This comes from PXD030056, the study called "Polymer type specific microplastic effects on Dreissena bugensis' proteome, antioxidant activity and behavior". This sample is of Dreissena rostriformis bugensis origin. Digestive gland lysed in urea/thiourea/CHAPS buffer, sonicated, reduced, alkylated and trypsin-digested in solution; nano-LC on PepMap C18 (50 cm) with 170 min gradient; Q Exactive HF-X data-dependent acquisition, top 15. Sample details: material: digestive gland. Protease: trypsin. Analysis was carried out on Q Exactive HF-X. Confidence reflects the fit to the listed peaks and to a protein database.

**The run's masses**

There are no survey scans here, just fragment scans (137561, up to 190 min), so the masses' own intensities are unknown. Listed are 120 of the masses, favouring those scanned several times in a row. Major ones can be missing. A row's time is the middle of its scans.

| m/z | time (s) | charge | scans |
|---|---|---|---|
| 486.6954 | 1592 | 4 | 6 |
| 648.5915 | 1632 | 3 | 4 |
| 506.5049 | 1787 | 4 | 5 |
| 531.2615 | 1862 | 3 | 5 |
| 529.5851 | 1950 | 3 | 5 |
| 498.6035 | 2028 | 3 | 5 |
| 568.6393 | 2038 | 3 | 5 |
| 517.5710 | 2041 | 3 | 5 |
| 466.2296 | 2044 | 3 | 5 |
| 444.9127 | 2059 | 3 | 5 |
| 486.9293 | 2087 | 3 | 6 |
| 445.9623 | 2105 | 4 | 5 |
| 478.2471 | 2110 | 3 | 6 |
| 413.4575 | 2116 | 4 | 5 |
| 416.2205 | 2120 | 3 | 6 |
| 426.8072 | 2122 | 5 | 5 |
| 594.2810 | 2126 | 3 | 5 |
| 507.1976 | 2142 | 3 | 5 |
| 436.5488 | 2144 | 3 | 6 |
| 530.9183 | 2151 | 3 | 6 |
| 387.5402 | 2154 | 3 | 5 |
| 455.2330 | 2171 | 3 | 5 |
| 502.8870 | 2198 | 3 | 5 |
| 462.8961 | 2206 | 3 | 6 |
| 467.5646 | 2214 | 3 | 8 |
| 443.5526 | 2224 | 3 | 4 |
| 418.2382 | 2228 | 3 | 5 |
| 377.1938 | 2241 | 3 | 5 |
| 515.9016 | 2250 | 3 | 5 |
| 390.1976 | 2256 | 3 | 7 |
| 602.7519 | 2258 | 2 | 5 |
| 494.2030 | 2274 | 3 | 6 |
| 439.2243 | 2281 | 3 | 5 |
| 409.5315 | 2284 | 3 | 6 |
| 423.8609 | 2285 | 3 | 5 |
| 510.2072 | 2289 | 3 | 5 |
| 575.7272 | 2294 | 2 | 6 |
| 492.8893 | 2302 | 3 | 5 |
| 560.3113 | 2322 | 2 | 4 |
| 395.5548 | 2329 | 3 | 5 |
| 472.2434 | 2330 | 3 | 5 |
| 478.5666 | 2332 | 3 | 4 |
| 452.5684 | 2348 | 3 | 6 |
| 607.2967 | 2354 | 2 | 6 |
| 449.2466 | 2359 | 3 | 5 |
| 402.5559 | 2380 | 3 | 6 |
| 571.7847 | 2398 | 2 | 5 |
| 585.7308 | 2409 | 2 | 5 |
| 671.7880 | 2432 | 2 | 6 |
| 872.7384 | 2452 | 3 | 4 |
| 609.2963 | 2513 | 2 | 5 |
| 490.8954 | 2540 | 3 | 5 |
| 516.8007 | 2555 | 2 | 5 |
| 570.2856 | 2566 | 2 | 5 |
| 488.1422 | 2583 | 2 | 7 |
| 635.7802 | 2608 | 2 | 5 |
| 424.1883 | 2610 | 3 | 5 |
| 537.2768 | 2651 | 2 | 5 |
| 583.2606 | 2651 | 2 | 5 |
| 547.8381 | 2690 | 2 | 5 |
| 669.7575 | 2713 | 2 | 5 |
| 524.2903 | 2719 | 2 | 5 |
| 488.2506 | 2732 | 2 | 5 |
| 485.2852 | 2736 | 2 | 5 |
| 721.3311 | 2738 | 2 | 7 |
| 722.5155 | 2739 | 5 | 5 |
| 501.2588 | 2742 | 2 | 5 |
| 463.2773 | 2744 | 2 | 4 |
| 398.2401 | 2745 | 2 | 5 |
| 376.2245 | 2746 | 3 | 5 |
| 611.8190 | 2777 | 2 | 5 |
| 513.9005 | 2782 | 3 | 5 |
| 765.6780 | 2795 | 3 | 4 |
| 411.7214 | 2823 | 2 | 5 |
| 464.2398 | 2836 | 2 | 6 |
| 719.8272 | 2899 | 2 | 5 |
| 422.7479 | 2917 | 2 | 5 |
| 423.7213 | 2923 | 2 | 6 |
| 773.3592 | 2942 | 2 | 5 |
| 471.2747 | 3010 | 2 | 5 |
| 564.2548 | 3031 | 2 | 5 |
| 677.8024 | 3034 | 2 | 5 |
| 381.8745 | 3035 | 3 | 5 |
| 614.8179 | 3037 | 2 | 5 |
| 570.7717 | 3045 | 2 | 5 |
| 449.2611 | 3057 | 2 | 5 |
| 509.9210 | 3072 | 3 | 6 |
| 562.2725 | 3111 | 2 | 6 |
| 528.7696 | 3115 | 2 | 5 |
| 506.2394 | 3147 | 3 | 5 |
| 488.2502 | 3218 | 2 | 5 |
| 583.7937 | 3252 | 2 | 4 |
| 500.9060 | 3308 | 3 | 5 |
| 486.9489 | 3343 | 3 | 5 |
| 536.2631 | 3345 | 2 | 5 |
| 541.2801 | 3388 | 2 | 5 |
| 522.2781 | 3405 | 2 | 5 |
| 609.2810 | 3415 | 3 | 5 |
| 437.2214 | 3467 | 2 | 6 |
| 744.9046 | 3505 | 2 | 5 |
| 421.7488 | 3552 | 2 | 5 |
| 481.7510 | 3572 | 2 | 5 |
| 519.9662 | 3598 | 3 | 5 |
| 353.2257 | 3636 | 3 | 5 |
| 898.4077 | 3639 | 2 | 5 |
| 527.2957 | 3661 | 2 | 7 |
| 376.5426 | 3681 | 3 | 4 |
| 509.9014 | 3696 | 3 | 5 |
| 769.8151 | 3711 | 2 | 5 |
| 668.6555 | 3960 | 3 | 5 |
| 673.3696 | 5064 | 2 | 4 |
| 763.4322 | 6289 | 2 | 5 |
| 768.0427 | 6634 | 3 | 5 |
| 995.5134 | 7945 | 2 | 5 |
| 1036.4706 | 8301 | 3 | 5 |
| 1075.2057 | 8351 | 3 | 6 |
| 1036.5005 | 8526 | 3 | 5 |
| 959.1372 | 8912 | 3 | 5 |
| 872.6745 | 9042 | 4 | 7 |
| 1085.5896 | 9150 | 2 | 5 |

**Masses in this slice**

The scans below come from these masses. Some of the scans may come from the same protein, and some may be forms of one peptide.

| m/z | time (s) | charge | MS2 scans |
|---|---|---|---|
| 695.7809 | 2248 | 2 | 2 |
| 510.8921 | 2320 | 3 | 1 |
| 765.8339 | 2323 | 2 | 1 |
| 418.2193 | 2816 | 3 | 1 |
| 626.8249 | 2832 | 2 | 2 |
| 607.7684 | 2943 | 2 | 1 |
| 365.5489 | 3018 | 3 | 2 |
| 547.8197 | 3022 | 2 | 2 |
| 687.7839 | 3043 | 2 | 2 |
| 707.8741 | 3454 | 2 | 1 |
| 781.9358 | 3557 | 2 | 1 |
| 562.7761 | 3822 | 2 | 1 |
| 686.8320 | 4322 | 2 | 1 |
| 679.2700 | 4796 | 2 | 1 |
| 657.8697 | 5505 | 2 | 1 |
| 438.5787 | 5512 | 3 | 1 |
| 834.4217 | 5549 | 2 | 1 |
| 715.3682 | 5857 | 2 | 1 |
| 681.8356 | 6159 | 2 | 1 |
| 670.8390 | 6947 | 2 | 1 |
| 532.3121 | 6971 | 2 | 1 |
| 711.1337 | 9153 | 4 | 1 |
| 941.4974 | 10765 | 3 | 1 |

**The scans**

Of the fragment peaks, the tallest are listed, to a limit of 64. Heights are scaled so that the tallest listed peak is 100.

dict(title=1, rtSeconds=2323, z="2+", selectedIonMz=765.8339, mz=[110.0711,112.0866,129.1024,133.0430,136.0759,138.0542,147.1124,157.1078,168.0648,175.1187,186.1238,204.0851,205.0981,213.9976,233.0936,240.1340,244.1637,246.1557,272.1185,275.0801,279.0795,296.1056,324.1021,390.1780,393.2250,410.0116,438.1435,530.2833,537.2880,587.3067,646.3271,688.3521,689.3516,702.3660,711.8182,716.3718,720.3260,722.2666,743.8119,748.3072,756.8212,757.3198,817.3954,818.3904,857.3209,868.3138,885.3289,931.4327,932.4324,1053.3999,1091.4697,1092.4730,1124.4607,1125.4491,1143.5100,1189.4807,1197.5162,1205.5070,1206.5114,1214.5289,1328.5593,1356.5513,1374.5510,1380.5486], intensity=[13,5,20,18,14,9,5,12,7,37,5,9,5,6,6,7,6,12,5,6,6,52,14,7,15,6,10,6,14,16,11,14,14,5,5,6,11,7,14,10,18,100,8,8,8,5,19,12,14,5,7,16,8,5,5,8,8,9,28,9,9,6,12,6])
Explained peaks:
immonium R-NH3 112.0866
immonium C(cam) 133.0430
immonium Y 136.0759
y1-H2O+ 157.1078
y1+ 175.1187
int(PAA) 240.1340
y3-NH3+ 390.1780
y6+ 646.3271
b6+ 722.2666
precursor-H2O++ 756.8212
precursor-NH3++ 757.3198
b7-NH3+ 868.3138
b7+ 885.3289
b10+ 1124.4607
y10+ 1143.5100
y11-NH3+ 1197.5162
y11+ 1214.5289
a12+ 1328.5593
b12+ 1356.5513
y12+ 1374.5510
Top hit: RC(cam)ASC(cam)SYPAATMR
How sure: 0.99
Other candidates: none in contention
From: Ribosomal protein L37 (DPMN_084408, A0A9D3YDS1, Dreissena polymorpha)

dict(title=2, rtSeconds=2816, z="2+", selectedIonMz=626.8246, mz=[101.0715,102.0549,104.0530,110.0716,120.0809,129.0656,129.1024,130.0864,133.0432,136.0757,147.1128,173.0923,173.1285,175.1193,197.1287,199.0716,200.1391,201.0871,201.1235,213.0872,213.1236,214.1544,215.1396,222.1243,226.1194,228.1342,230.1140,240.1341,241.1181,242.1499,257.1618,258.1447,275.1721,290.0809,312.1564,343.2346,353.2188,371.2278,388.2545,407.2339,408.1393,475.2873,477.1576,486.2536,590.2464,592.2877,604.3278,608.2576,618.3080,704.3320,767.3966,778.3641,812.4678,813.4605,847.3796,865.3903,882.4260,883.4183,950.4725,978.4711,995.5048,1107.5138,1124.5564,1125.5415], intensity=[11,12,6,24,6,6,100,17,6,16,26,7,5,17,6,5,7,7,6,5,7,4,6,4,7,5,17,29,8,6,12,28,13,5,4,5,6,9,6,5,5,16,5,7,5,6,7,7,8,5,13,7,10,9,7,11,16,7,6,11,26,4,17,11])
Explained peaks:
immonium Q 101.0715
immonium E 102.0549
y1-H2O+ 129.1024
y1-NH3+ 130.0864
immonium Y 136.0757
y1+ 147.1128
int(SI-CO) 173.1285
int(SI) 201.1235
int(IQ-CO) 214.1544
b2-H2O+ 240.1341
b2-NH3+ 241.1181
int(IQ) 242.1499
y2-H2O+ 257.1618
b2+ 258.1447
y2+ 275.1721
a3+ 343.2346
b3-H2O+ 353.2188
b3+ 371.2278
y3+ 388.2545
int(DYE) 408.1393
y4+ 475.2873
b4+ 486.2536
y5+ 604.3278
precursor-NH3++ 618.3080
y6+ 767.3966
b6+ 778.3641
b7-H2O+ 847.3796
b7+ 865.3903
y7+ 882.4260
b8+ 978.4711
y8+ 995.5048
y9-NH3+ 1107.5138
y9+ 1124.5564
Top hit: KEIDYESIQK
How sure: 0.99
Other candidates: none in contention
From: Eukaryotic translation initiation factor 3 subunit M (DPMN_000778, A0A9D4MK79, Dreissena polymorpha)

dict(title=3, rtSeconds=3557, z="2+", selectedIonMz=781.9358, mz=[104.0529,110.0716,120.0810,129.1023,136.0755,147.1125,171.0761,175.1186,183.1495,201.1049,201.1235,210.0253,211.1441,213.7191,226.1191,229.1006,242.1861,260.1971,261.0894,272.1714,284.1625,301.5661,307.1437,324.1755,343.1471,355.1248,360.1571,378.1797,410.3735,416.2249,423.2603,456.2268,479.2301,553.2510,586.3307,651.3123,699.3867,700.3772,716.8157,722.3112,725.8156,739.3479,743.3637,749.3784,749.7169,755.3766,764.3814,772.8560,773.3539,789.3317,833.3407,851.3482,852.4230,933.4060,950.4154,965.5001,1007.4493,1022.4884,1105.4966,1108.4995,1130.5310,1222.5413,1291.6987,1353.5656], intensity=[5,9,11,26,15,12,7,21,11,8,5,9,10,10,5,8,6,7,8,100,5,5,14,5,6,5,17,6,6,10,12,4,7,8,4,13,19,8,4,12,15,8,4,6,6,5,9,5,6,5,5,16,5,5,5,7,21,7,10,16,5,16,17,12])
Explained peaks:
immonium H 110.0716
y1+ 175.1186
b2+ 242.1861
y2+ 272.1714
y6+ 739.3479
y7+ 852.4230
b11+ 1291.6987
Top hit: LKDIQLLTHNDPR
How sure: 0.80
Other candidates: none in contention
From: GCS light chain (DPMN_178007, A0A9D4EA23, Dreissena polymorpha), if the peptide is right

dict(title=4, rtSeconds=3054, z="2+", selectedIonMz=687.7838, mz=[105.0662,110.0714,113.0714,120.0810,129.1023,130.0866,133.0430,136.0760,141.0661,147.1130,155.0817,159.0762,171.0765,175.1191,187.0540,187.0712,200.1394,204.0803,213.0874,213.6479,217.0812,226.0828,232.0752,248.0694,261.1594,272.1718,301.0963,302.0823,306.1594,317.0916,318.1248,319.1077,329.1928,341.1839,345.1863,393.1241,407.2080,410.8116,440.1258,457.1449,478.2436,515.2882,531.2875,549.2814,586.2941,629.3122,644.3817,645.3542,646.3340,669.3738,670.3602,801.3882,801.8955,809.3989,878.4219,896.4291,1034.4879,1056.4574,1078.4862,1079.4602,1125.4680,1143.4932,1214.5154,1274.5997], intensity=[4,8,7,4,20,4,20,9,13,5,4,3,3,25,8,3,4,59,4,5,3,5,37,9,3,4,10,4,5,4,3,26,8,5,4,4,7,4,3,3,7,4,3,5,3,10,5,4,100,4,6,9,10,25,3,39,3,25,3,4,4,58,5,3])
Relative to scan 1, this peptide measures about 156.10 Da lighter. Shared peaks include scan 1's y1+, y6+ and y10+.
Explained peaks:
a1+ 133.0430
immonium Y 136.0760
int(AS-H2O) 141.0661
int(AS) 159.0762
y1+ 175.1191
a2+ 204.0803
b2+ 232.0752
int(SC(cam)) 248.0694
b3-H2O+ 301.0963
y2+ 306.1594
b3+ 319.1077
int(PAAT) 341.1839
y3+ 407.2080
y4+ 478.2436
y5+ 549.2814
y6-NH3+ 629.3122
y6+ 646.3340
y7+ 809.3989
y8-H2O+ 878.4219
y8+ 896.4291
y9+ 1056.4574
y10+ 1143.4932
Top hit: C(cam)ASC(cam)SYPAATMR
How sure: 0.99
Other candidates: none in contention
From: Ribosomal protein L37 (DPMN_084408, A0A9D3YDS1, Dreissena polymorpha)

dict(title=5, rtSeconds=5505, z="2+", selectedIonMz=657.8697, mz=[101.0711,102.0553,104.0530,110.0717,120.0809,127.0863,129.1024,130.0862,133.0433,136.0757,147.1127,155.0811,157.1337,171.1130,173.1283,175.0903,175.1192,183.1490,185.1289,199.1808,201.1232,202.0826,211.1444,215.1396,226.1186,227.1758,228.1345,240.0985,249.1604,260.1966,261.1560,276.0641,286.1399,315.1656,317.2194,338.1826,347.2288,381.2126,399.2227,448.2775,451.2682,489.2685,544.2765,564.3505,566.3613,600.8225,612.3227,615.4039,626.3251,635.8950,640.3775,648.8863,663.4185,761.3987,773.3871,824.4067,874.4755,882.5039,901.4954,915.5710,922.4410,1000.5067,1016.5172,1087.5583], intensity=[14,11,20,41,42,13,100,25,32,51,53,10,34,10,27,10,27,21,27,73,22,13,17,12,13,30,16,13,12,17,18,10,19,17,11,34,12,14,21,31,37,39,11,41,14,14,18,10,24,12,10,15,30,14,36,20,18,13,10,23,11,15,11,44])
Explained peaks:
immonium H 110.0717
immonium F 120.0809
y1-H2O+ 129.1024
y1-NH3+ 130.0862
y1+ 147.1127
a2+ 199.1808
b2+ 227.1758
int(GLG) 228.1345
int(LGD) 286.1399
int(LSN) 315.1656
y5+ 489.2685
y10++ 544.2765
y11++ 600.8225
y6+ 626.3251
y7+ 773.3871
y9+ 1000.5067
y10+ 1087.5583
Top hit: ILSNLFHGLGDK picked at isotope +1
How sure: 0.99
Other candidates: none in contention
From: Eukaryotic translation initiation factor 3 subunit M (DPMN_000778, A0A9D4MK79, Dreissena polymorpha)

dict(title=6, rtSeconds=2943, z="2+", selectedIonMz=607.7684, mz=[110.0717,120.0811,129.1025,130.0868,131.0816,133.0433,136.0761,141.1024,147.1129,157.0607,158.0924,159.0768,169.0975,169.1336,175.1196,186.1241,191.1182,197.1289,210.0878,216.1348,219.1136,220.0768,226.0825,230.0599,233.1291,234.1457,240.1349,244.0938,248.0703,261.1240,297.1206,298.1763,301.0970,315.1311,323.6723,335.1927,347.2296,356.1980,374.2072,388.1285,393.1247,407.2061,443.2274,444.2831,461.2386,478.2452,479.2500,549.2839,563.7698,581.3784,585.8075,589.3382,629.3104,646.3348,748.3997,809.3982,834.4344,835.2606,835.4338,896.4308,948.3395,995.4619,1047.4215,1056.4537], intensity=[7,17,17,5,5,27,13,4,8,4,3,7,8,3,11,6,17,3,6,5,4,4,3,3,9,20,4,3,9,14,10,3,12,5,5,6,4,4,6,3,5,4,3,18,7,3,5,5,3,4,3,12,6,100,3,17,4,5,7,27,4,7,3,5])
Relative to scan 4, the neutral mass is about 160.03 Da lighter. The peaks in common include scan 4's y1+, y3+, y4+, y5+, y6+, y7+, y8+ and y9+. Moved by the same mass: that scan's b3+ to 159.0768 (b2+ here).
Explained peaks:
a2+ 131.0816
immonium C(cam) 133.0433
immonium Y 136.0761
y1-NH3+ 158.0924
b2+ 159.0768
y1+ 175.1196
int(PAA) 240.1349
b3-H2O+ 301.0970
y6++ 323.6723
b4-H2O+ 388.1285
y3+ 407.2061
y4+ 478.2452
y5+ 549.2839
y6-NH3+ 629.3104
y6+ 646.3348
y7+ 809.3982
y8+ 896.4308
y9+ 1056.4537
Top hit: ASC(cam)SYPAATMR
How sure: 0.99
Other candidates: none in contention
From: Ribosomal protein L37 (DPMN_084408, A0A9D3YDS1, Dreissena polymorpha)

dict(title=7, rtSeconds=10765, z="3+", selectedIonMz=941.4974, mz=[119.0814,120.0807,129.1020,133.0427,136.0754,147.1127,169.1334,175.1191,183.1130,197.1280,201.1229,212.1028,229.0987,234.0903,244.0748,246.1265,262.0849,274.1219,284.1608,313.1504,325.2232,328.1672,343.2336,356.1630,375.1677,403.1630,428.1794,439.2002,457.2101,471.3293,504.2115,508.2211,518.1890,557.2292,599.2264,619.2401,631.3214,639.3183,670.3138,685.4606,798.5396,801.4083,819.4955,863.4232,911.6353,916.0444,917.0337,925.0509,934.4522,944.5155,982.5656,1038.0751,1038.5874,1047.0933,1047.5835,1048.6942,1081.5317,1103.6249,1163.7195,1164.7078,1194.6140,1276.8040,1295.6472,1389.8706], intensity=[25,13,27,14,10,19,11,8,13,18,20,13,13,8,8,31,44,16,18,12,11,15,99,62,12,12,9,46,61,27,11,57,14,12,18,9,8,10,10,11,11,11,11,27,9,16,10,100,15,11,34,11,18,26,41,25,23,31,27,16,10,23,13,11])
Explained peaks:
immonium F 120.0807
y1-H2O+ 129.1020
immonium C(cam) 133.0427
y1+ 147.1127
int(PV-CO) 169.1334
int(VT-H2O) 183.1130
int(PV) 197.1280
int(VT) 201.1229
int(PN) 212.1028
a2+ 229.0987
int(TC(cam)-CO) 234.0903
int(TC(cam)-H2O) 244.0748
int(C(cam)L-CO) 246.1265
int(TC(cam)) 262.0849
int(C(cam)L) 274.1219
int(PNT) 313.1504
y3-H2O+ 325.2232
a3+ 328.1672
y3+ 343.2336
b3+ 356.1630
int(TC(cam)L) 375.1677
int(C(cam)LE) 403.1630
int(DPNT) 428.1794
b4-H2O+ 439.2002
b4+ 457.2101
y4+ 471.3293
int(TC(cam)LE) 504.2115
int(C(cam)LED) 518.1890
b5-H2O+ 599.2264
y6+ 685.4606
y7+ 798.5396
y14++ 819.4955
y8+ 911.6353
y16-H2O++ 916.0444
y16++ 925.0509
y17++ 982.5656
y18-H2O++ 1038.0751
y18-NH3++ 1038.5874
y18++ 1047.0933
y9+ 1048.6942
y19++ 1103.6249
y10+ 1163.7195
y11+ 1276.8040
y12+ 1389.8706
Top hit: C(pyrocam)IVTC(cam)LEDPNTFLLDHLLTLKPVK
How sure: 0.70
Other candidates: none in contention
From: Eukaryotic translation initiation factor 3 subunit M (DPMN_000778, A0A9D4MK79, Dreissena polymorpha), if the peptide is right

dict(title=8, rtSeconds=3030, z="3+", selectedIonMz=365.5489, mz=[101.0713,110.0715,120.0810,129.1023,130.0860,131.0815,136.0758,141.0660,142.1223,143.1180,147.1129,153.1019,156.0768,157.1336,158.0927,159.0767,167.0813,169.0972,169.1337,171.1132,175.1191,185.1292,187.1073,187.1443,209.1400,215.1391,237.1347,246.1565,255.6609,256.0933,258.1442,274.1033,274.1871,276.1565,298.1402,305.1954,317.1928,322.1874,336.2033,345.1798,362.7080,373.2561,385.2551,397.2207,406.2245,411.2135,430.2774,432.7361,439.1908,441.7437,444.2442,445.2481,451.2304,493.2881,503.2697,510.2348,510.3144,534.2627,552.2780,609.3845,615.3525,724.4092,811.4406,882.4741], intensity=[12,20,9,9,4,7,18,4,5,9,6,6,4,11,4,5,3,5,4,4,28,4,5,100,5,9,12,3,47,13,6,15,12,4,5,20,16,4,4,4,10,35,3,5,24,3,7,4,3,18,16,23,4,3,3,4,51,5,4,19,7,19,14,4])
Explained peaks:
immonium H 110.0715
a2+ 157.1336
y1-NH3+ 158.0927
y1+ 175.1191
b2+ 185.1292
y2+ 246.1565
y3+ 317.1928
b3+ 322.1874
y4+ 430.2774
b4+ 451.2304
b5-H2O+ 534.2627
b5+ 552.2780
Top hit: ALHETLIAAR
How sure: 0.90
Other candidates: none in contention
From: Eukaryotic translation initiation factor 3 subunit M (DPMN_000778, A0A9D4MK79, Dreissena polymorpha)
Probably mixed in: TLASDVHVVR, 3+, precursor 366.21. Ions: b2+ 215.1391, y2+ 274.1871, y3+ 373.2561, y4+ 510.3144, y5+ 609.3845, y6+ 724.4092, y7+ 811.4406, y8+ 882.4741

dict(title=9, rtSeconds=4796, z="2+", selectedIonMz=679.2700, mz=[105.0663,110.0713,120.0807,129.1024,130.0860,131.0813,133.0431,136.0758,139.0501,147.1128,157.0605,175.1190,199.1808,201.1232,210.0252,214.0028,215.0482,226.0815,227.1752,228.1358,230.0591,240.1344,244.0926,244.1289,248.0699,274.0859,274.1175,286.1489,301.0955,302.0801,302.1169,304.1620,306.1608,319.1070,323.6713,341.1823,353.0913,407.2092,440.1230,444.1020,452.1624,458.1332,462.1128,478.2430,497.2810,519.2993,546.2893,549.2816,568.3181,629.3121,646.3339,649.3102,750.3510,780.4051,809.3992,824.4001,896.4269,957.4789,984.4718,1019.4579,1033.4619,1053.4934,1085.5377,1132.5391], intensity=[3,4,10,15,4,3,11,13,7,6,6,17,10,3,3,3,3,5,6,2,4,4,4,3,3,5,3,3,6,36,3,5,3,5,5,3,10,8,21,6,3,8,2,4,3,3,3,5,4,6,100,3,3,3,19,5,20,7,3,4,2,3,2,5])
Compared with scan 4, the neutral mass is about 17.03 Da lighter. The peaks in common include that scan's y1+, y2+, y3+, y4+, y5+, y6+, y7+ and y8+. Shifted by that mass: scan 4's b2+ to 215.0482, b3+ to 302.0801.
Explained peaks:
immonium C(cam) 133.0431
immonium Y 136.0758
y1+ 175.1190
b2+ 215.0482
int(SC(cam)-H2O) 230.0591
int(PAA) 240.1344
int(AAT) 244.1289
int(SC(cam)) 248.0699
a3+ 274.0859
int(ASC(cam)-H2O) 301.0955
b3+ 302.0801
y2+ 306.1608
int(ASC(cam)) 319.1070
y6++ 323.6713
int(PAAT) 341.1823
y3+ 407.2092
b4-H2O+ 444.1020
b4+ 462.1128
y4+ 478.2430
y5+ 549.2816
y6-NH3+ 629.3121
y6+ 646.3339
y7+ 809.3992
y8+ 896.4269
Top hit: C(pyrocam)ASC(cam)SYPAATMR
How sure: 0.75
Other candidates: none in contention
From: Ribosomal protein L37 (DPMN_084408, A0A9D3YDS1, Dreissena polymorpha), if the peptide is right

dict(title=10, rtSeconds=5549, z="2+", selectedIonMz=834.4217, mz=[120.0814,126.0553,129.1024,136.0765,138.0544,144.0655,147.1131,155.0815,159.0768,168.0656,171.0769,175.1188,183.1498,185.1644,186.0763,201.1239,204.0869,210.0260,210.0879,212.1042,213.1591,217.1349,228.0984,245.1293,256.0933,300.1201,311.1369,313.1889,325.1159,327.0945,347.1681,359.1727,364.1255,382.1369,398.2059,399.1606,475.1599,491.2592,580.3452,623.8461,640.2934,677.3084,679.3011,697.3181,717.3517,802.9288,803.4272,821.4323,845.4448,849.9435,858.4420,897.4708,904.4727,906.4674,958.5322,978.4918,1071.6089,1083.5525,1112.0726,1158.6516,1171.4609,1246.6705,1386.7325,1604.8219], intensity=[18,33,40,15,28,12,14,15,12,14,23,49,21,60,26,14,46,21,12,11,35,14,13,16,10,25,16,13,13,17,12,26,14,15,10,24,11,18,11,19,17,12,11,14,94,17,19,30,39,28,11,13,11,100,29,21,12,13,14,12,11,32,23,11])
Explained peaks: no ion series assigned
Top hit: unidentified

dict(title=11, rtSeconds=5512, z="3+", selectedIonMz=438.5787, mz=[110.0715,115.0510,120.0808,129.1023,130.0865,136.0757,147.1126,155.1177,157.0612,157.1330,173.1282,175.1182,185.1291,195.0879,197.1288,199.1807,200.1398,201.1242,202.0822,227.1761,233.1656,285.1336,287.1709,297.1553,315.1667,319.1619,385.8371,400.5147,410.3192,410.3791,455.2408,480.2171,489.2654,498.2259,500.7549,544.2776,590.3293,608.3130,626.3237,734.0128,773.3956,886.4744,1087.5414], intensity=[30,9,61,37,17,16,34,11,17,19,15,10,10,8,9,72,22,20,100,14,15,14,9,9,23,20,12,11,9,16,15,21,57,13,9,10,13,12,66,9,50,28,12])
Explained peaks:
immonium H 110.0715
immonium F 120.0808
y1-H2O+ 129.1023
y1-NH3+ 130.0865
y1+ 147.1126
int(LS-CO) 173.1282
int(HG) 195.0879
a2+ 199.1807
int(LS) 201.1242
int(SN) 202.0822
b2+ 227.1761
int(FH) 285.1336
int(LSN-H2O) 297.1553
int(LSN) 315.1667
y3+ 319.1619
int(LFHG) 455.2408
y5+ 489.2654
y9++ 500.7549
y10++ 544.2776
y6-H2O+ 608.3130
y6+ 626.3237
y7+ 773.3956
y8+ 886.4744
y10+ 1087.5414
Top hit: ILSNLFHGLGDK
How sure: 0.99
Other candidates: none in contention
From: Eukaryotic translation initiation factor 3 subunit M (DPMN_000778, A0A9D4MK79, Dreissena polymorpha)

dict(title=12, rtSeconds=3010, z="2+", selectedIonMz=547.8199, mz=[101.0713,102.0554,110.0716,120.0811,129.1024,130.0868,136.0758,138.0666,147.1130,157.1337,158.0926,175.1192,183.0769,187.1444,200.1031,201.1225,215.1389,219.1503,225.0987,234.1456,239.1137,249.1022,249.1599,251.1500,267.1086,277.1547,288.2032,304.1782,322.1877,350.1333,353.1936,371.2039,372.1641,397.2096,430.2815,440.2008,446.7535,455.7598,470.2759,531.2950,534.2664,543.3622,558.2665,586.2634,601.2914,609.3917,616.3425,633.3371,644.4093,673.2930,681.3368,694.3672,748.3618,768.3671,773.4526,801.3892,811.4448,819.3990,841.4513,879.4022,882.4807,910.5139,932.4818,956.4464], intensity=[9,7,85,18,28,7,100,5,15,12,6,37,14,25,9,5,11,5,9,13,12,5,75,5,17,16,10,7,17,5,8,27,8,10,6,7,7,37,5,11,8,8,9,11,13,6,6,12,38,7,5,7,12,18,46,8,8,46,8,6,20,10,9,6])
The same neutral mass as scan 8, in a different charge state and at about the same time. Shared peaks include that scan's b3+, y1+ and y4+.
Explained peaks:
immonium E 102.0554
immonium H 110.0716
a2+ 157.1337
y1-NH3+ 158.0926
y1+ 175.1192
b3-H2O+ 304.1782
b3+ 322.1877
y4+ 430.2815
y8-H2O++ 446.7535
y8++ 455.7598
b5-H2O+ 534.2664
y5+ 543.3622
y6+ 644.4093
y7+ 773.4526
y8+ 910.5139
Top hit: ALHETLIAAR
How sure: 0.99
Other candidates: none in contention
From: Eukaryotic translation initiation factor 3 subunit M (DPMN_000778, A0A9D4MK79, Dreissena polymorpha)

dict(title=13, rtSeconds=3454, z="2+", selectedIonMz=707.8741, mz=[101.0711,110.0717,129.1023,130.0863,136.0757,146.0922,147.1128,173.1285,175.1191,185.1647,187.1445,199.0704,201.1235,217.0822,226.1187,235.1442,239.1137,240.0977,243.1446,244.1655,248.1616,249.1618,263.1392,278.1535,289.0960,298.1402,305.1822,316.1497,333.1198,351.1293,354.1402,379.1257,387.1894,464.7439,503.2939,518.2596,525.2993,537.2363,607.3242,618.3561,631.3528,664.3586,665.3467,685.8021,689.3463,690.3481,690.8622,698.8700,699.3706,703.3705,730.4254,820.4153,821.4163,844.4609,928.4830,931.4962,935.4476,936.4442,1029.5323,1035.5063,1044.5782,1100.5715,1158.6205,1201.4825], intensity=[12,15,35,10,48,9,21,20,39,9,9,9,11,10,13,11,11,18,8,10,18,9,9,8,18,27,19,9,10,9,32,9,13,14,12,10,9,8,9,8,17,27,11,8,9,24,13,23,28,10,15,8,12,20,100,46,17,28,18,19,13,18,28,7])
Explained peaks:
a1+ 101.0711
y1+ 175.1191
b2-H2O+ 239.1137
b2-NH3+ 240.0977
b3-NH3+ 354.1402
y4+ 503.2939
y5+ 631.3528
precursor-H2O++ 698.8700
precursor-H2O++ isotope 699.3706
y6+ 730.4254
y7+ 844.4609
y8+ 931.4962
y9+ 1044.5782
y10+ 1158.6205
Top hit: QQNLSNVQTNLR
How sure: 0.99
Other candidates: none in contention
From: Eukaryotic translation initiation factor 3 subunit M (DPMN_000778, A0A9D4MK79, Dreissena polymorpha)

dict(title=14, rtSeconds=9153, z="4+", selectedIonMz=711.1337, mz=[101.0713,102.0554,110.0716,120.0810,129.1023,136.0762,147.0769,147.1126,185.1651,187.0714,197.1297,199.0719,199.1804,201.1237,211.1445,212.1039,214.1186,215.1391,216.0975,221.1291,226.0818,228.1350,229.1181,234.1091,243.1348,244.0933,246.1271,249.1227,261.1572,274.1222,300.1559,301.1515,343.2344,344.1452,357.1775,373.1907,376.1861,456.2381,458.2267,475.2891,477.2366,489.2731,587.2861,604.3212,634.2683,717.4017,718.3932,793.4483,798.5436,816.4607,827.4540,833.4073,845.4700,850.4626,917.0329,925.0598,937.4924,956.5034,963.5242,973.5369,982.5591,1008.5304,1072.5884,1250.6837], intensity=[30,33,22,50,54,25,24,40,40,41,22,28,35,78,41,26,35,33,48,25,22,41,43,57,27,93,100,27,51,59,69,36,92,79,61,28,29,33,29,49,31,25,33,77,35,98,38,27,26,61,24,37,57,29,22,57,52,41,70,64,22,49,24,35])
Explained peaks:
immonium E 102.0554
immonium H 110.0716
immonium F 120.0810
y1-H2O+ 129.1023
y1+ 147.1126
a2+ 246.1271
b2+ 274.1222
y3+ 343.2344
b3+ 373.1907
b5+ 634.2683
y7+ 798.5436
y16++ 925.0598
y17++ 982.5591
Top hit: C(cam)IVTC(cam)LEDPNTFLLDHLLTLKPVK picked at isotope +2
How sure: 0.90
Other candidates: none in contention
From: Eukaryotic translation initiation factor 3 subunit M (DPMN_000778, A0A9D4MK79, Dreissena polymorpha)

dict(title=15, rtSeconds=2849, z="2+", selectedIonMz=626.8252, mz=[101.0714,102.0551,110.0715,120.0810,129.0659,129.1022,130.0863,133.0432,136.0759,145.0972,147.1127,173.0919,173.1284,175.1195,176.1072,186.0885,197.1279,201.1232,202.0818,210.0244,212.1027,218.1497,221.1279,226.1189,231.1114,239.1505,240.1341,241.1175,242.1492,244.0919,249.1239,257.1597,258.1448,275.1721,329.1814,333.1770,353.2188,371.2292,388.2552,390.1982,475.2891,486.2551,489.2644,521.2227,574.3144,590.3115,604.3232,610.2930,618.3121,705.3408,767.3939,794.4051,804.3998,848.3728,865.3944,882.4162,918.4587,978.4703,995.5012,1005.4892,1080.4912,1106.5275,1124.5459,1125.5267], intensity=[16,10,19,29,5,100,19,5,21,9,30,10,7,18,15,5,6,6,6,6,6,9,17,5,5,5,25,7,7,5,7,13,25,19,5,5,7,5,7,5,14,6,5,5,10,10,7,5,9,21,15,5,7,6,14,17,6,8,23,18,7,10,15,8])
Same precursor as scan 2. Shared peaks include scan 2's y2+, y3+, y4+, y5+, y6+, y7+, y8+ and y9+.
Explained peaks:
immonium Q 101.0714
immonium E 102.0551
y1-H2O+ 129.1022
y1-NH3+ 130.0863
immonium Y 136.0759
y1+ 147.1127
b2-H2O+ 240.1341
b2-NH3+ 241.1175
y2-H2O+ 257.1597
b2+ 258.1448
y2+ 275.1721
int(SIQ) 329.1814
b3-H2O+ 353.2188
b3+ 371.2292
y3+ 388.2552
y4+ 475.2891
b4+ 486.2551
int(EIDY) 521.2227
y5+ 604.3232
precursor-NH3++ 618.3121
y6+ 767.3939
b7-NH3+ 848.3728
b7+ 865.3944
y7+ 882.4162
b8+ 978.4703
y8+ 995.5012
b9+ 1106.5275
y9+ 1124.5459
Top hit: KEIDYESIQK
How sure: 0.99
Other candidates: none in contention
From: Eukaryotic translation initiation factor 3 subunit M (DPMN_000778, A0A9D4MK79, Dreissena polymorpha)
Probably mixed in: FTSNVDTVQDK, 2+, precursor 627.30. Ions: b2+ 249.1239, y3+ 390.1982, y4+ 489.2644, y5+ 590.3115, y6+ 705.3408, y9+ 1005.4892

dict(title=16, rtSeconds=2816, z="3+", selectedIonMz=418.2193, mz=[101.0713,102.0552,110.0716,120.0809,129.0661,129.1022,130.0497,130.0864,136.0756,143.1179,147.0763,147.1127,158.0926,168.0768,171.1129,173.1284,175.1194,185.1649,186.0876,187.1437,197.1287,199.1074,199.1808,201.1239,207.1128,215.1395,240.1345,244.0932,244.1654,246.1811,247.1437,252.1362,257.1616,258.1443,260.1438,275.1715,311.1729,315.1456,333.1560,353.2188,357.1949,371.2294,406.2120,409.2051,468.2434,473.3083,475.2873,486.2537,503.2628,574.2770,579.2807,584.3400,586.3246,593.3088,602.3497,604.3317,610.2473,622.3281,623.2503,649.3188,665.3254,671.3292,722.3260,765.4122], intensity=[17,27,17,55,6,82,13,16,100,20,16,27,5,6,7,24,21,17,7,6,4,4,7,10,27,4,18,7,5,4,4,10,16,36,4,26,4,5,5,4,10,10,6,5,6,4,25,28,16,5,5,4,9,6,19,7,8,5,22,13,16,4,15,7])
Same neutral mass as scan 15, in a different charge state. Recurring here: scan 15's b2+, b3+, b4+, y1+, y2+, y4+ and y5+.
Explained peaks:
immonium Q 101.0713
immonium E 102.0552
y1-H2O+ 129.1022
y1-NH3+ 130.0864
immonium Y 136.0756
y1+ 147.1127
b2-H2O+ 240.1345
y2-H2O+ 257.1616
b2+ 258.1443
y2+ 275.1715
b3-H2O+ 353.2188
b3+ 371.2294
b4-H2O+ 468.2434
y4+ 475.2873
b4+ 486.2537
y5-H2O+ 586.3246
y5+ 604.3317
b5+ 649.3188
Top hit: KEIDYESIQK
How sure: 0.99
Other candidates: none in contention
From: Eukaryotic translation initiation factor 3 subunit M (DPMN_000778, A0A9D4MK79, Dreissena polymorpha)

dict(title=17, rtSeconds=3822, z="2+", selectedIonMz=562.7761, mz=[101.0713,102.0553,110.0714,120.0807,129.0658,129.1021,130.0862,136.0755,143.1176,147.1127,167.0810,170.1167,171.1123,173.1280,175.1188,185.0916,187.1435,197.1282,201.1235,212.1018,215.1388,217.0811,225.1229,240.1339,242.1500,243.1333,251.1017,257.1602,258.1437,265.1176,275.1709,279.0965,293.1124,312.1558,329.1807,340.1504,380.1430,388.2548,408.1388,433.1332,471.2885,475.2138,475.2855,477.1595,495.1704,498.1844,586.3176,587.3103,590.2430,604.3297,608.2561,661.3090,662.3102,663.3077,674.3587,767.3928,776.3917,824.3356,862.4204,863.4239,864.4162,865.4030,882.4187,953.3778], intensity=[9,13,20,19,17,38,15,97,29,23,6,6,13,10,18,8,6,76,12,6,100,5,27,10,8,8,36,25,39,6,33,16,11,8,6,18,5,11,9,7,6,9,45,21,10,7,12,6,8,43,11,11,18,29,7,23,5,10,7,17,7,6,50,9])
Against scan 2, the neutral mass is about 128.10 Da lighter. Recurring here: scan 2's y1+, y2+, y3+, y4+, y5+, y6+ and y7+. Moved by the same mass: scan 2's b3+ to 243.1333 (b2+ here).
Explained peaks:
immonium Q 101.0713
a1+ 102.0553
y1-H2O+ 129.1021
y1-NH3+ 130.0862
immonium Y 136.0755
y1+ 147.1127
int(SI-CO) 173.1280
int(SI) 201.1235
a2+ 215.1388
int(ES) 217.0811
b2-H2O+ 225.1229
int(IQ) 242.1500
b2+ 243.1333
int(DY-CO) 251.1017
y2-H2O+ 257.1602
y2-NH3+ 258.1437
int(YE-CO) 265.1176
y2+ 275.1709
int(DY) 279.0965
int(YE) 293.1124
int(SIQ) 329.1807
b3-H2O+ 340.1504
int(YES) 380.1430
y3+ 388.2548
int(DYE) 408.1388
y4+ 475.2855
int(DYES) 495.1704
y5-H2O+ 586.3176
y5+ 604.3297
y6+ 767.3928
y7-H2O+ 864.4162
y7+ 882.4187
Top hit: EIDYESIQK
How sure: 0.99
Other candidates: none in contention
From: Eukaryotic translation initiation factor 3 subunit M (DPMN_000778, A0A9D4MK79, Dreissena polymorpha)

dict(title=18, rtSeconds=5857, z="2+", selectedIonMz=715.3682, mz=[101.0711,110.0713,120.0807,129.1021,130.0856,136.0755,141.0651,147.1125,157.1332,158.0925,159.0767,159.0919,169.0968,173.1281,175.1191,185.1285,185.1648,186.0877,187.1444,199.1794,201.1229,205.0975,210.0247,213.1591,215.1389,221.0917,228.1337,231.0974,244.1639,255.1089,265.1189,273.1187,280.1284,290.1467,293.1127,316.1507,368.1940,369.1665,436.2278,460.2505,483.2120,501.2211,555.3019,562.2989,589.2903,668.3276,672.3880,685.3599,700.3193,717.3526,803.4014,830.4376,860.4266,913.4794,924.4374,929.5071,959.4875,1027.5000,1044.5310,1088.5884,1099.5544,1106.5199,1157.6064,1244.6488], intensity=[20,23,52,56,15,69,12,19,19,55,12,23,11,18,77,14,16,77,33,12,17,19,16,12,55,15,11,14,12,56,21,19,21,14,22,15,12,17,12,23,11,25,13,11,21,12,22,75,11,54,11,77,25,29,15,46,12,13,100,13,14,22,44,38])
Explained peaks:
immonium Q 101.0711
int(AS-H2O) 141.0651
a2+ 158.0925
int(AS) 159.0767
int(SI-CO) 173.1281
y1+ 175.1191
int(VL-CO) 185.1648
b2+ 186.0877
int(SI) 201.1229
int(VL) 213.1591
b3-H2O+ 255.1089
b3+ 273.1187
y2+ 290.1467
int(SID) 316.1507
b4-H2O+ 368.1940
y4+ 460.2505
y5+ 589.2903
y6-NH3+ 700.3193
y6+ 717.3526
y7+ 830.4376
y8+ 929.5071
y9-NH3+ 1027.5000
y9+ 1044.5310
y10+ 1157.6064
y11+ 1244.6488
Top hit: NASIDVLQEAVDR
How sure: 0.99
Other candidates: none in contention
From: GCS light chain (DPMN_178007, A0A9D4EA23, Dreissena polymorpha)

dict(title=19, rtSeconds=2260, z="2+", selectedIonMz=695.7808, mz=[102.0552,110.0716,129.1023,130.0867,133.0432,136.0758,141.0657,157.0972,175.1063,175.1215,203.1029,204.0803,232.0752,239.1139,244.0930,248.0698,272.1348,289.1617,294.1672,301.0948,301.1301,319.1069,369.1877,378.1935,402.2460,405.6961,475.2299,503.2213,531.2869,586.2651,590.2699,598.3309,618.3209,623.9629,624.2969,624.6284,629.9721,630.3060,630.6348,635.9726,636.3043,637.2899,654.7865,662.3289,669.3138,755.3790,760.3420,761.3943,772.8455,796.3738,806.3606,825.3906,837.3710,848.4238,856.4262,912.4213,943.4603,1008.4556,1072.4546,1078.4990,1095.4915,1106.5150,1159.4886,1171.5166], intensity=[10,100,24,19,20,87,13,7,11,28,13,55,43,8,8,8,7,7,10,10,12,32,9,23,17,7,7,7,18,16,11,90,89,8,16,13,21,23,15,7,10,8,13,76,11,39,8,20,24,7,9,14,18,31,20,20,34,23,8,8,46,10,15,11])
Compared with scan 4, this peptide measures about 15.99 Da heavier. Recurring here: scan 4's b2+, b3+ and y1+. Shifted by that mass: that scan's y6+ to 662.3289, y7+ to 825.3906, y8+ to 912.4213, y9+ to 1072.4546, y10+ to 1159.4886.
Explained peaks:
a1+ 133.0432
immonium Y 136.0758
y1+ 175.1215
a2+ 204.0803
b2+ 232.0752
b3-H2O+ 301.0948
b3+ 319.1069
y6-CH4SO+ 598.3309
y6+ 662.3289
y7-CH4SO+ 761.3943
y7+ 825.3906
y8-CH4SO+ 848.4238
y8+ 912.4213
y9-CH4SO+ 1008.4556
y9+ 1072.4546
y10-CH4SO+ 1095.4915
y10+ 1159.4886
Top hit: C(cam)ASC(cam)SYPAATM(ox)R
How sure: 0.99
Other candidates: none in contention
From: Ribosomal protein L37 (DPMN_084408, A0A9D3YDS1, Dreissena polymorpha)

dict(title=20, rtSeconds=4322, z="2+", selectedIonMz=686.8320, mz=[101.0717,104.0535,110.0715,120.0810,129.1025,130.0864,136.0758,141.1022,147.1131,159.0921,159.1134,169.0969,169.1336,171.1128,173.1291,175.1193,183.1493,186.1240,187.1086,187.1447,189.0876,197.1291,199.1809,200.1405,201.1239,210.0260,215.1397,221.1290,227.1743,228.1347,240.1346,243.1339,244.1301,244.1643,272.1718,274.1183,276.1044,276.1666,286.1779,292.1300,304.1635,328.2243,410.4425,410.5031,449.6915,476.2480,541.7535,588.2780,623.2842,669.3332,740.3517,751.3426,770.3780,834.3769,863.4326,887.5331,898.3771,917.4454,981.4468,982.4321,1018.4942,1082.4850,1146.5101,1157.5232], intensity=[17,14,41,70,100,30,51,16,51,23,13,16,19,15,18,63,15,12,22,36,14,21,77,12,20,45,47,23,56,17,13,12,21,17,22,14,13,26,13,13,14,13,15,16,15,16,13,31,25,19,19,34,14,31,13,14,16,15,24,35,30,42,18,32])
Explained peaks:
immonium Q 101.0717
immonium M 104.0535
immonium F 120.0810
y1+ 175.1193
a2+ 199.1809
b2+ 227.1743
y2+ 276.1666
b3+ 328.2243
y7++ 449.6915
y4+ 476.2480
y5+ 623.2842
y6+ 751.3426
y7-CH4SO+ 834.3769
y7+ 898.3771
y8-CH4SO+ 981.4468
Top hit: LLTFM(ox)QM(ox)AETR
How sure: 0.99
Other candidates: none in contention
From: Eukaryotic translation initiation factor 3 subunit M (DPMN_000778, A0A9D4MK79, Dreissena polymorpha)

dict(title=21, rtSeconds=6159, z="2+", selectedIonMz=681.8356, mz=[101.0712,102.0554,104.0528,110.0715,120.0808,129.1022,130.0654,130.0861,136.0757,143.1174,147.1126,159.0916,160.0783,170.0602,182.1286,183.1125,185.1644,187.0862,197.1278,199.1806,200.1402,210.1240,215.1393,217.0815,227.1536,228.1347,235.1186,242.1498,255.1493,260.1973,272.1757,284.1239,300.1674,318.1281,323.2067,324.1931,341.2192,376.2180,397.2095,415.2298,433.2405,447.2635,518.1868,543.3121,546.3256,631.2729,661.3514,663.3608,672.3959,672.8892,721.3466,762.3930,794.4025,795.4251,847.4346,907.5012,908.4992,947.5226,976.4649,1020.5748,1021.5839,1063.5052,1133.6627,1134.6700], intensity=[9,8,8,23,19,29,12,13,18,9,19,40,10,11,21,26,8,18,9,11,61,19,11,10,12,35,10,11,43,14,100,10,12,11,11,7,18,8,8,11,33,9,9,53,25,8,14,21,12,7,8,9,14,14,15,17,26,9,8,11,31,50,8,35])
Explained peaks:
immonium Q 101.0712
immonium E 102.0554
y1-H2O+ 129.1022
y1-NH3+ 130.0861
y1+ 147.1126
immonium W 159.0916
a2+ 272.1757
b2+ 300.1674
y3+ 376.2180
y4-H2O+ 415.2298
y4+ 433.2405
int(SEWD) 518.1868
y5+ 546.3256
y6+ 661.3514
y7+ 847.4346
y8+ 976.4649
y9+ 1063.5052
Top hit: WISEWDIGTQK
How sure: 0.99
Other candidates: none in contention
From: Eukaryotic translation initiation factor 3 subunit M (DPMN_000778, A0A9D4MK79, Dreissena polymorpha)

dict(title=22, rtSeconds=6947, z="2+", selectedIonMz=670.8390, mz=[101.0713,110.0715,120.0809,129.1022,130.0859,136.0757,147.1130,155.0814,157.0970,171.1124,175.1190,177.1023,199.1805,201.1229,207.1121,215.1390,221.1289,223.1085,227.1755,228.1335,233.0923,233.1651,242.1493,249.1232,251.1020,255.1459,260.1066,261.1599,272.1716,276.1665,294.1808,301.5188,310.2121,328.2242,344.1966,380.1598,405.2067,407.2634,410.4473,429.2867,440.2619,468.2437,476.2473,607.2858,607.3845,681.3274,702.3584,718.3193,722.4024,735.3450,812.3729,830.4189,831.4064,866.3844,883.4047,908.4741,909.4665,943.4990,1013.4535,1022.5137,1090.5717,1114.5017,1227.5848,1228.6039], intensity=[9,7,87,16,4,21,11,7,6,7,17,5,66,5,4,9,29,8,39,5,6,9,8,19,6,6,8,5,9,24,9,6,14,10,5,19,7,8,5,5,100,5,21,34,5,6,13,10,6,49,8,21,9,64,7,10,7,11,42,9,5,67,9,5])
Against scan 20, the neutral mass is about 31.99 Da lighter. Shared peaks include that scan's b2+, b3+, y1+, y2+ and y4+. Moved by the same mass: that scan's y7+ to 866.3844.
Explained peaks:
immonium Q 101.0713
immonium F 120.0809
y1+ 175.1190
a2+ 199.1805
int(LT) 215.1390
int(TF-CO) 221.1289
b2+ 227.1755
int(TF) 249.1232
int(MQ) 260.1066
y2+ 276.1665
b3-H2O+ 310.2121
b3+ 328.2242
y3+ 405.2067
y4+ 476.2473
y5+ 607.2858
y6-NH3+ 718.3193
y6+ 735.3450
y7+ 866.3844
y8+ 1013.4535
y9+ 1114.5017
y10+ 1227.5848
Top hit: LLTFMQMAETR
How sure: 0.99
Other candidates: none in contention
From: Eukaryotic translation initiation factor 3 subunit M (DPMN_000778, A0A9D4MK79, Dreissena polymorpha)

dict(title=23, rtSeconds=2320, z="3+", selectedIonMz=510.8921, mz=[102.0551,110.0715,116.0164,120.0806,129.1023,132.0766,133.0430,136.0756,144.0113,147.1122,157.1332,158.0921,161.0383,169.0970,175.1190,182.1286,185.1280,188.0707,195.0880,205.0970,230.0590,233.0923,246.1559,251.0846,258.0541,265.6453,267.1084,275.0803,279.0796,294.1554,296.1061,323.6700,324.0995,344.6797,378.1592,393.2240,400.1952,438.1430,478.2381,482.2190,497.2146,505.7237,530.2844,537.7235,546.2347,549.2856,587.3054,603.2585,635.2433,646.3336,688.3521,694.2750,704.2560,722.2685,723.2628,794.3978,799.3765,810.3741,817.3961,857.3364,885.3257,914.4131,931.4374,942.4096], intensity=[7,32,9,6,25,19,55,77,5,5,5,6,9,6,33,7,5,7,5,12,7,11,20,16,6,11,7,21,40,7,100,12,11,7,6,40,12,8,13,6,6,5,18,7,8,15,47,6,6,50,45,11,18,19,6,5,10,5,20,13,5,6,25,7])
Same neutral mass as scan 1, in a different charge state and at about the same time. Shared peaks include scan 1's b6+, b7+, y1+ and y6+.
Explained peaks:
immonium C(cam) 133.0430
immonium Y 136.0756
y1-NH3+ 158.0921
y1+ 175.1190
y6++ 323.6700
y4+ 478.2381
y5+ 549.2856
b5+ 635.2433
y6+ 646.3336
a6+ 694.2750
b6-H2O+ 704.2560
b6+ 722.2685
a7+ 857.3364
b7+ 885.3257
Top hit: RC(cam)ASC(cam)SYPAATMR
How sure: 0.99
Other candidates: none in contention
From: Ribosomal protein L37 (DPMN_084408, A0A9D3YDS1, Dreissena polymorpha)
Probably mixed in: C(cam)YNC(cam)NETGHFAR, 3+, precursor 510.21. Ions: y2+ 246.1559, b2+ 324.0995, y3+ 393.2240, b3+ 438.1430, y4+ 530.2844, y5+ 587.3054, y6+ 688.3521, y7+ 817.3961, y8+ 931.4374

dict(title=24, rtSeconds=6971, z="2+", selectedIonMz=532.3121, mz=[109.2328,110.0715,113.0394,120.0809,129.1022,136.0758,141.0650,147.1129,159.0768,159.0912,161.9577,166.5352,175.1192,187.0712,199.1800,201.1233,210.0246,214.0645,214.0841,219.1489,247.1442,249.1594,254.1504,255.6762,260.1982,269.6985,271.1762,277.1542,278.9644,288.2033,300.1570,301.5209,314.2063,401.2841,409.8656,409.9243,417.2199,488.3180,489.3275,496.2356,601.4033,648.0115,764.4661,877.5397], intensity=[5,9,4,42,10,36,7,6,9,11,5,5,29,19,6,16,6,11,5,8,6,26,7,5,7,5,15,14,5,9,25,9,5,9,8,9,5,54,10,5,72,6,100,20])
Explained peaks:
immonium Y 136.0758
a2+ 159.0768
y1+ 175.1192
b2+ 187.0712
int(LS) 201.1233
int(IY-CO) 249.1594
y2-NH3+ 271.1762
int(IY) 277.1542
y2+ 288.2033
b3+ 300.1570
int(LSL) 314.2063
y3+ 401.2841
y4+ 488.3180
y5+ 601.4033
y6+ 764.4661
Top hit: ADIYLSLLR
How sure: 0.99
Other candidates: none in contention
From: Eukaryotic translation initiation factor 3 subunit M (DPMN_000778, A0A9D4MK79, Dreissena polymorpha)

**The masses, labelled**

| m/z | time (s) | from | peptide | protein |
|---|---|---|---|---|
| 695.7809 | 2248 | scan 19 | C(cam)ASC(cam)SYPAATM(ox)R | Ribosomal protein L37 (A0A9D3YDS1) |
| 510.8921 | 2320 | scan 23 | RC(cam)ASC(cam)SYPAATMR | Ribosomal protein L37 (A0A9D3YDS1) |
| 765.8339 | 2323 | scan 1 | RC(cam)ASC(cam)SYPAATMR | Ribosomal protein L37 (A0A9D3YDS1) |
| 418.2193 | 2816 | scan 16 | KEIDYESIQK | Eukaryotic translation initiation factor 3 subunit M (A0A9D4MK79) |
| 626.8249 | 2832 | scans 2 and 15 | KEIDYESIQK | Eukaryotic translation initiation factor 3 subunit M (A0A9D4MK79) |
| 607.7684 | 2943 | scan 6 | ASC(cam)SYPAATMR | Ribosomal protein L37 (A0A9D3YDS1) |
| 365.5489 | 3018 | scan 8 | ALHETLIAAR | Eukaryotic translation initiation factor 3 subunit M (A0A9D4MK79) |
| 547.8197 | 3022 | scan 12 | ALHETLIAAR | Eukaryotic translation initiation factor 3 subunit M (A0A9D4MK79) |
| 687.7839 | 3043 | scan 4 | C(cam)ASC(cam)SYPAATMR | Ribosomal protein L37 (A0A9D3YDS1) |
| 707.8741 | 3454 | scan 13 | QQNLSNVQTNLR | Eukaryotic translation initiation factor 3 subunit M (A0A9D4MK79) |
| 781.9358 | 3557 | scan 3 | LKDIQLLTHNDPR (uncertain) | GCS light chain (A0A9D4EA23), if the peptide is right |
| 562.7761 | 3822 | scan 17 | EIDYESIQK | Eukaryotic translation initiation factor 3 subunit M (A0A9D4MK79) |
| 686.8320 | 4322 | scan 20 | LLTFM(ox)QM(ox)AETR | Eukaryotic translation initiation factor 3 subunit M (A0A9D4MK79) |
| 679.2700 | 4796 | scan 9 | C(pyrocam)ASC(cam)SYPAATMR (uncertain) | Ribosomal protein L37 (A0A9D3YDS1), if the peptide is right |
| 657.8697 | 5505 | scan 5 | ILSNLFHGLGDK picked at isotope +1 | Eukaryotic translation initiation factor 3 subunit M (A0A9D4MK79) |
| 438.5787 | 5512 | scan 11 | ILSNLFHGLGDK | Eukaryotic translation initiation factor 3 subunit M (A0A9D4MK79) |
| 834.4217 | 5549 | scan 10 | unknown | - |
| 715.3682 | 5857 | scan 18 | NASIDVLQEAVDR | GCS light chain (A0A9D4EA23) |
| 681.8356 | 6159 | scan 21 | WISEWDIGTQK | Eukaryotic translation initiation factor 3 subunit M (A0A9D4MK79) |
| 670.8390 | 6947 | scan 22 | LLTFMQMAETR | Eukaryotic translation initiation factor 3 subunit M (A0A9D4MK79) |
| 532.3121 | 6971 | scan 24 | ADIYLSLLR | Eukaryotic translation initiation factor 3 subunit M (A0A9D4MK79) |
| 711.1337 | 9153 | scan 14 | C(cam)IVTC(cam)LEDPNTFLLDHLLTLKPVK picked at isotope +2 | Eukaryotic translation initiation factor 3 subunit M (A0A9D4MK79) |
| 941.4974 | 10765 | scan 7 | C(pyrocam)IVTC(cam)LEDPNTFLLDHLLTLKPVK (uncertain) | Eukaryotic translation initiation factor 3 subunit M (A0A9D4MK79), if the peptide is right |

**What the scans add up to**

- Scans 1, 4, 6, 19 and 23: 3 peptides of Ribosomal protein L37 (DPMN_084408, A0A9D3YDS1, Dreissena polymorpha). These scans cover residues 33-45 of its 100 residues. Scan 9 may belong here too.
- Scans 2, 5, 8, 11, 12, 13, 14, 15, 16, 17, 20, 21, 22 and 24: 9 peptides of Eukaryotic translation initiation factor 3 subunit M (DPMN_000778, A0A9D4MK79, Dreissena polymorpha). These scans cover residues 107-118, 123-131, 152-162, 169-178, 209-232, 281-301 and 360-371 of its 385 residues. Scan 7 may belong here too.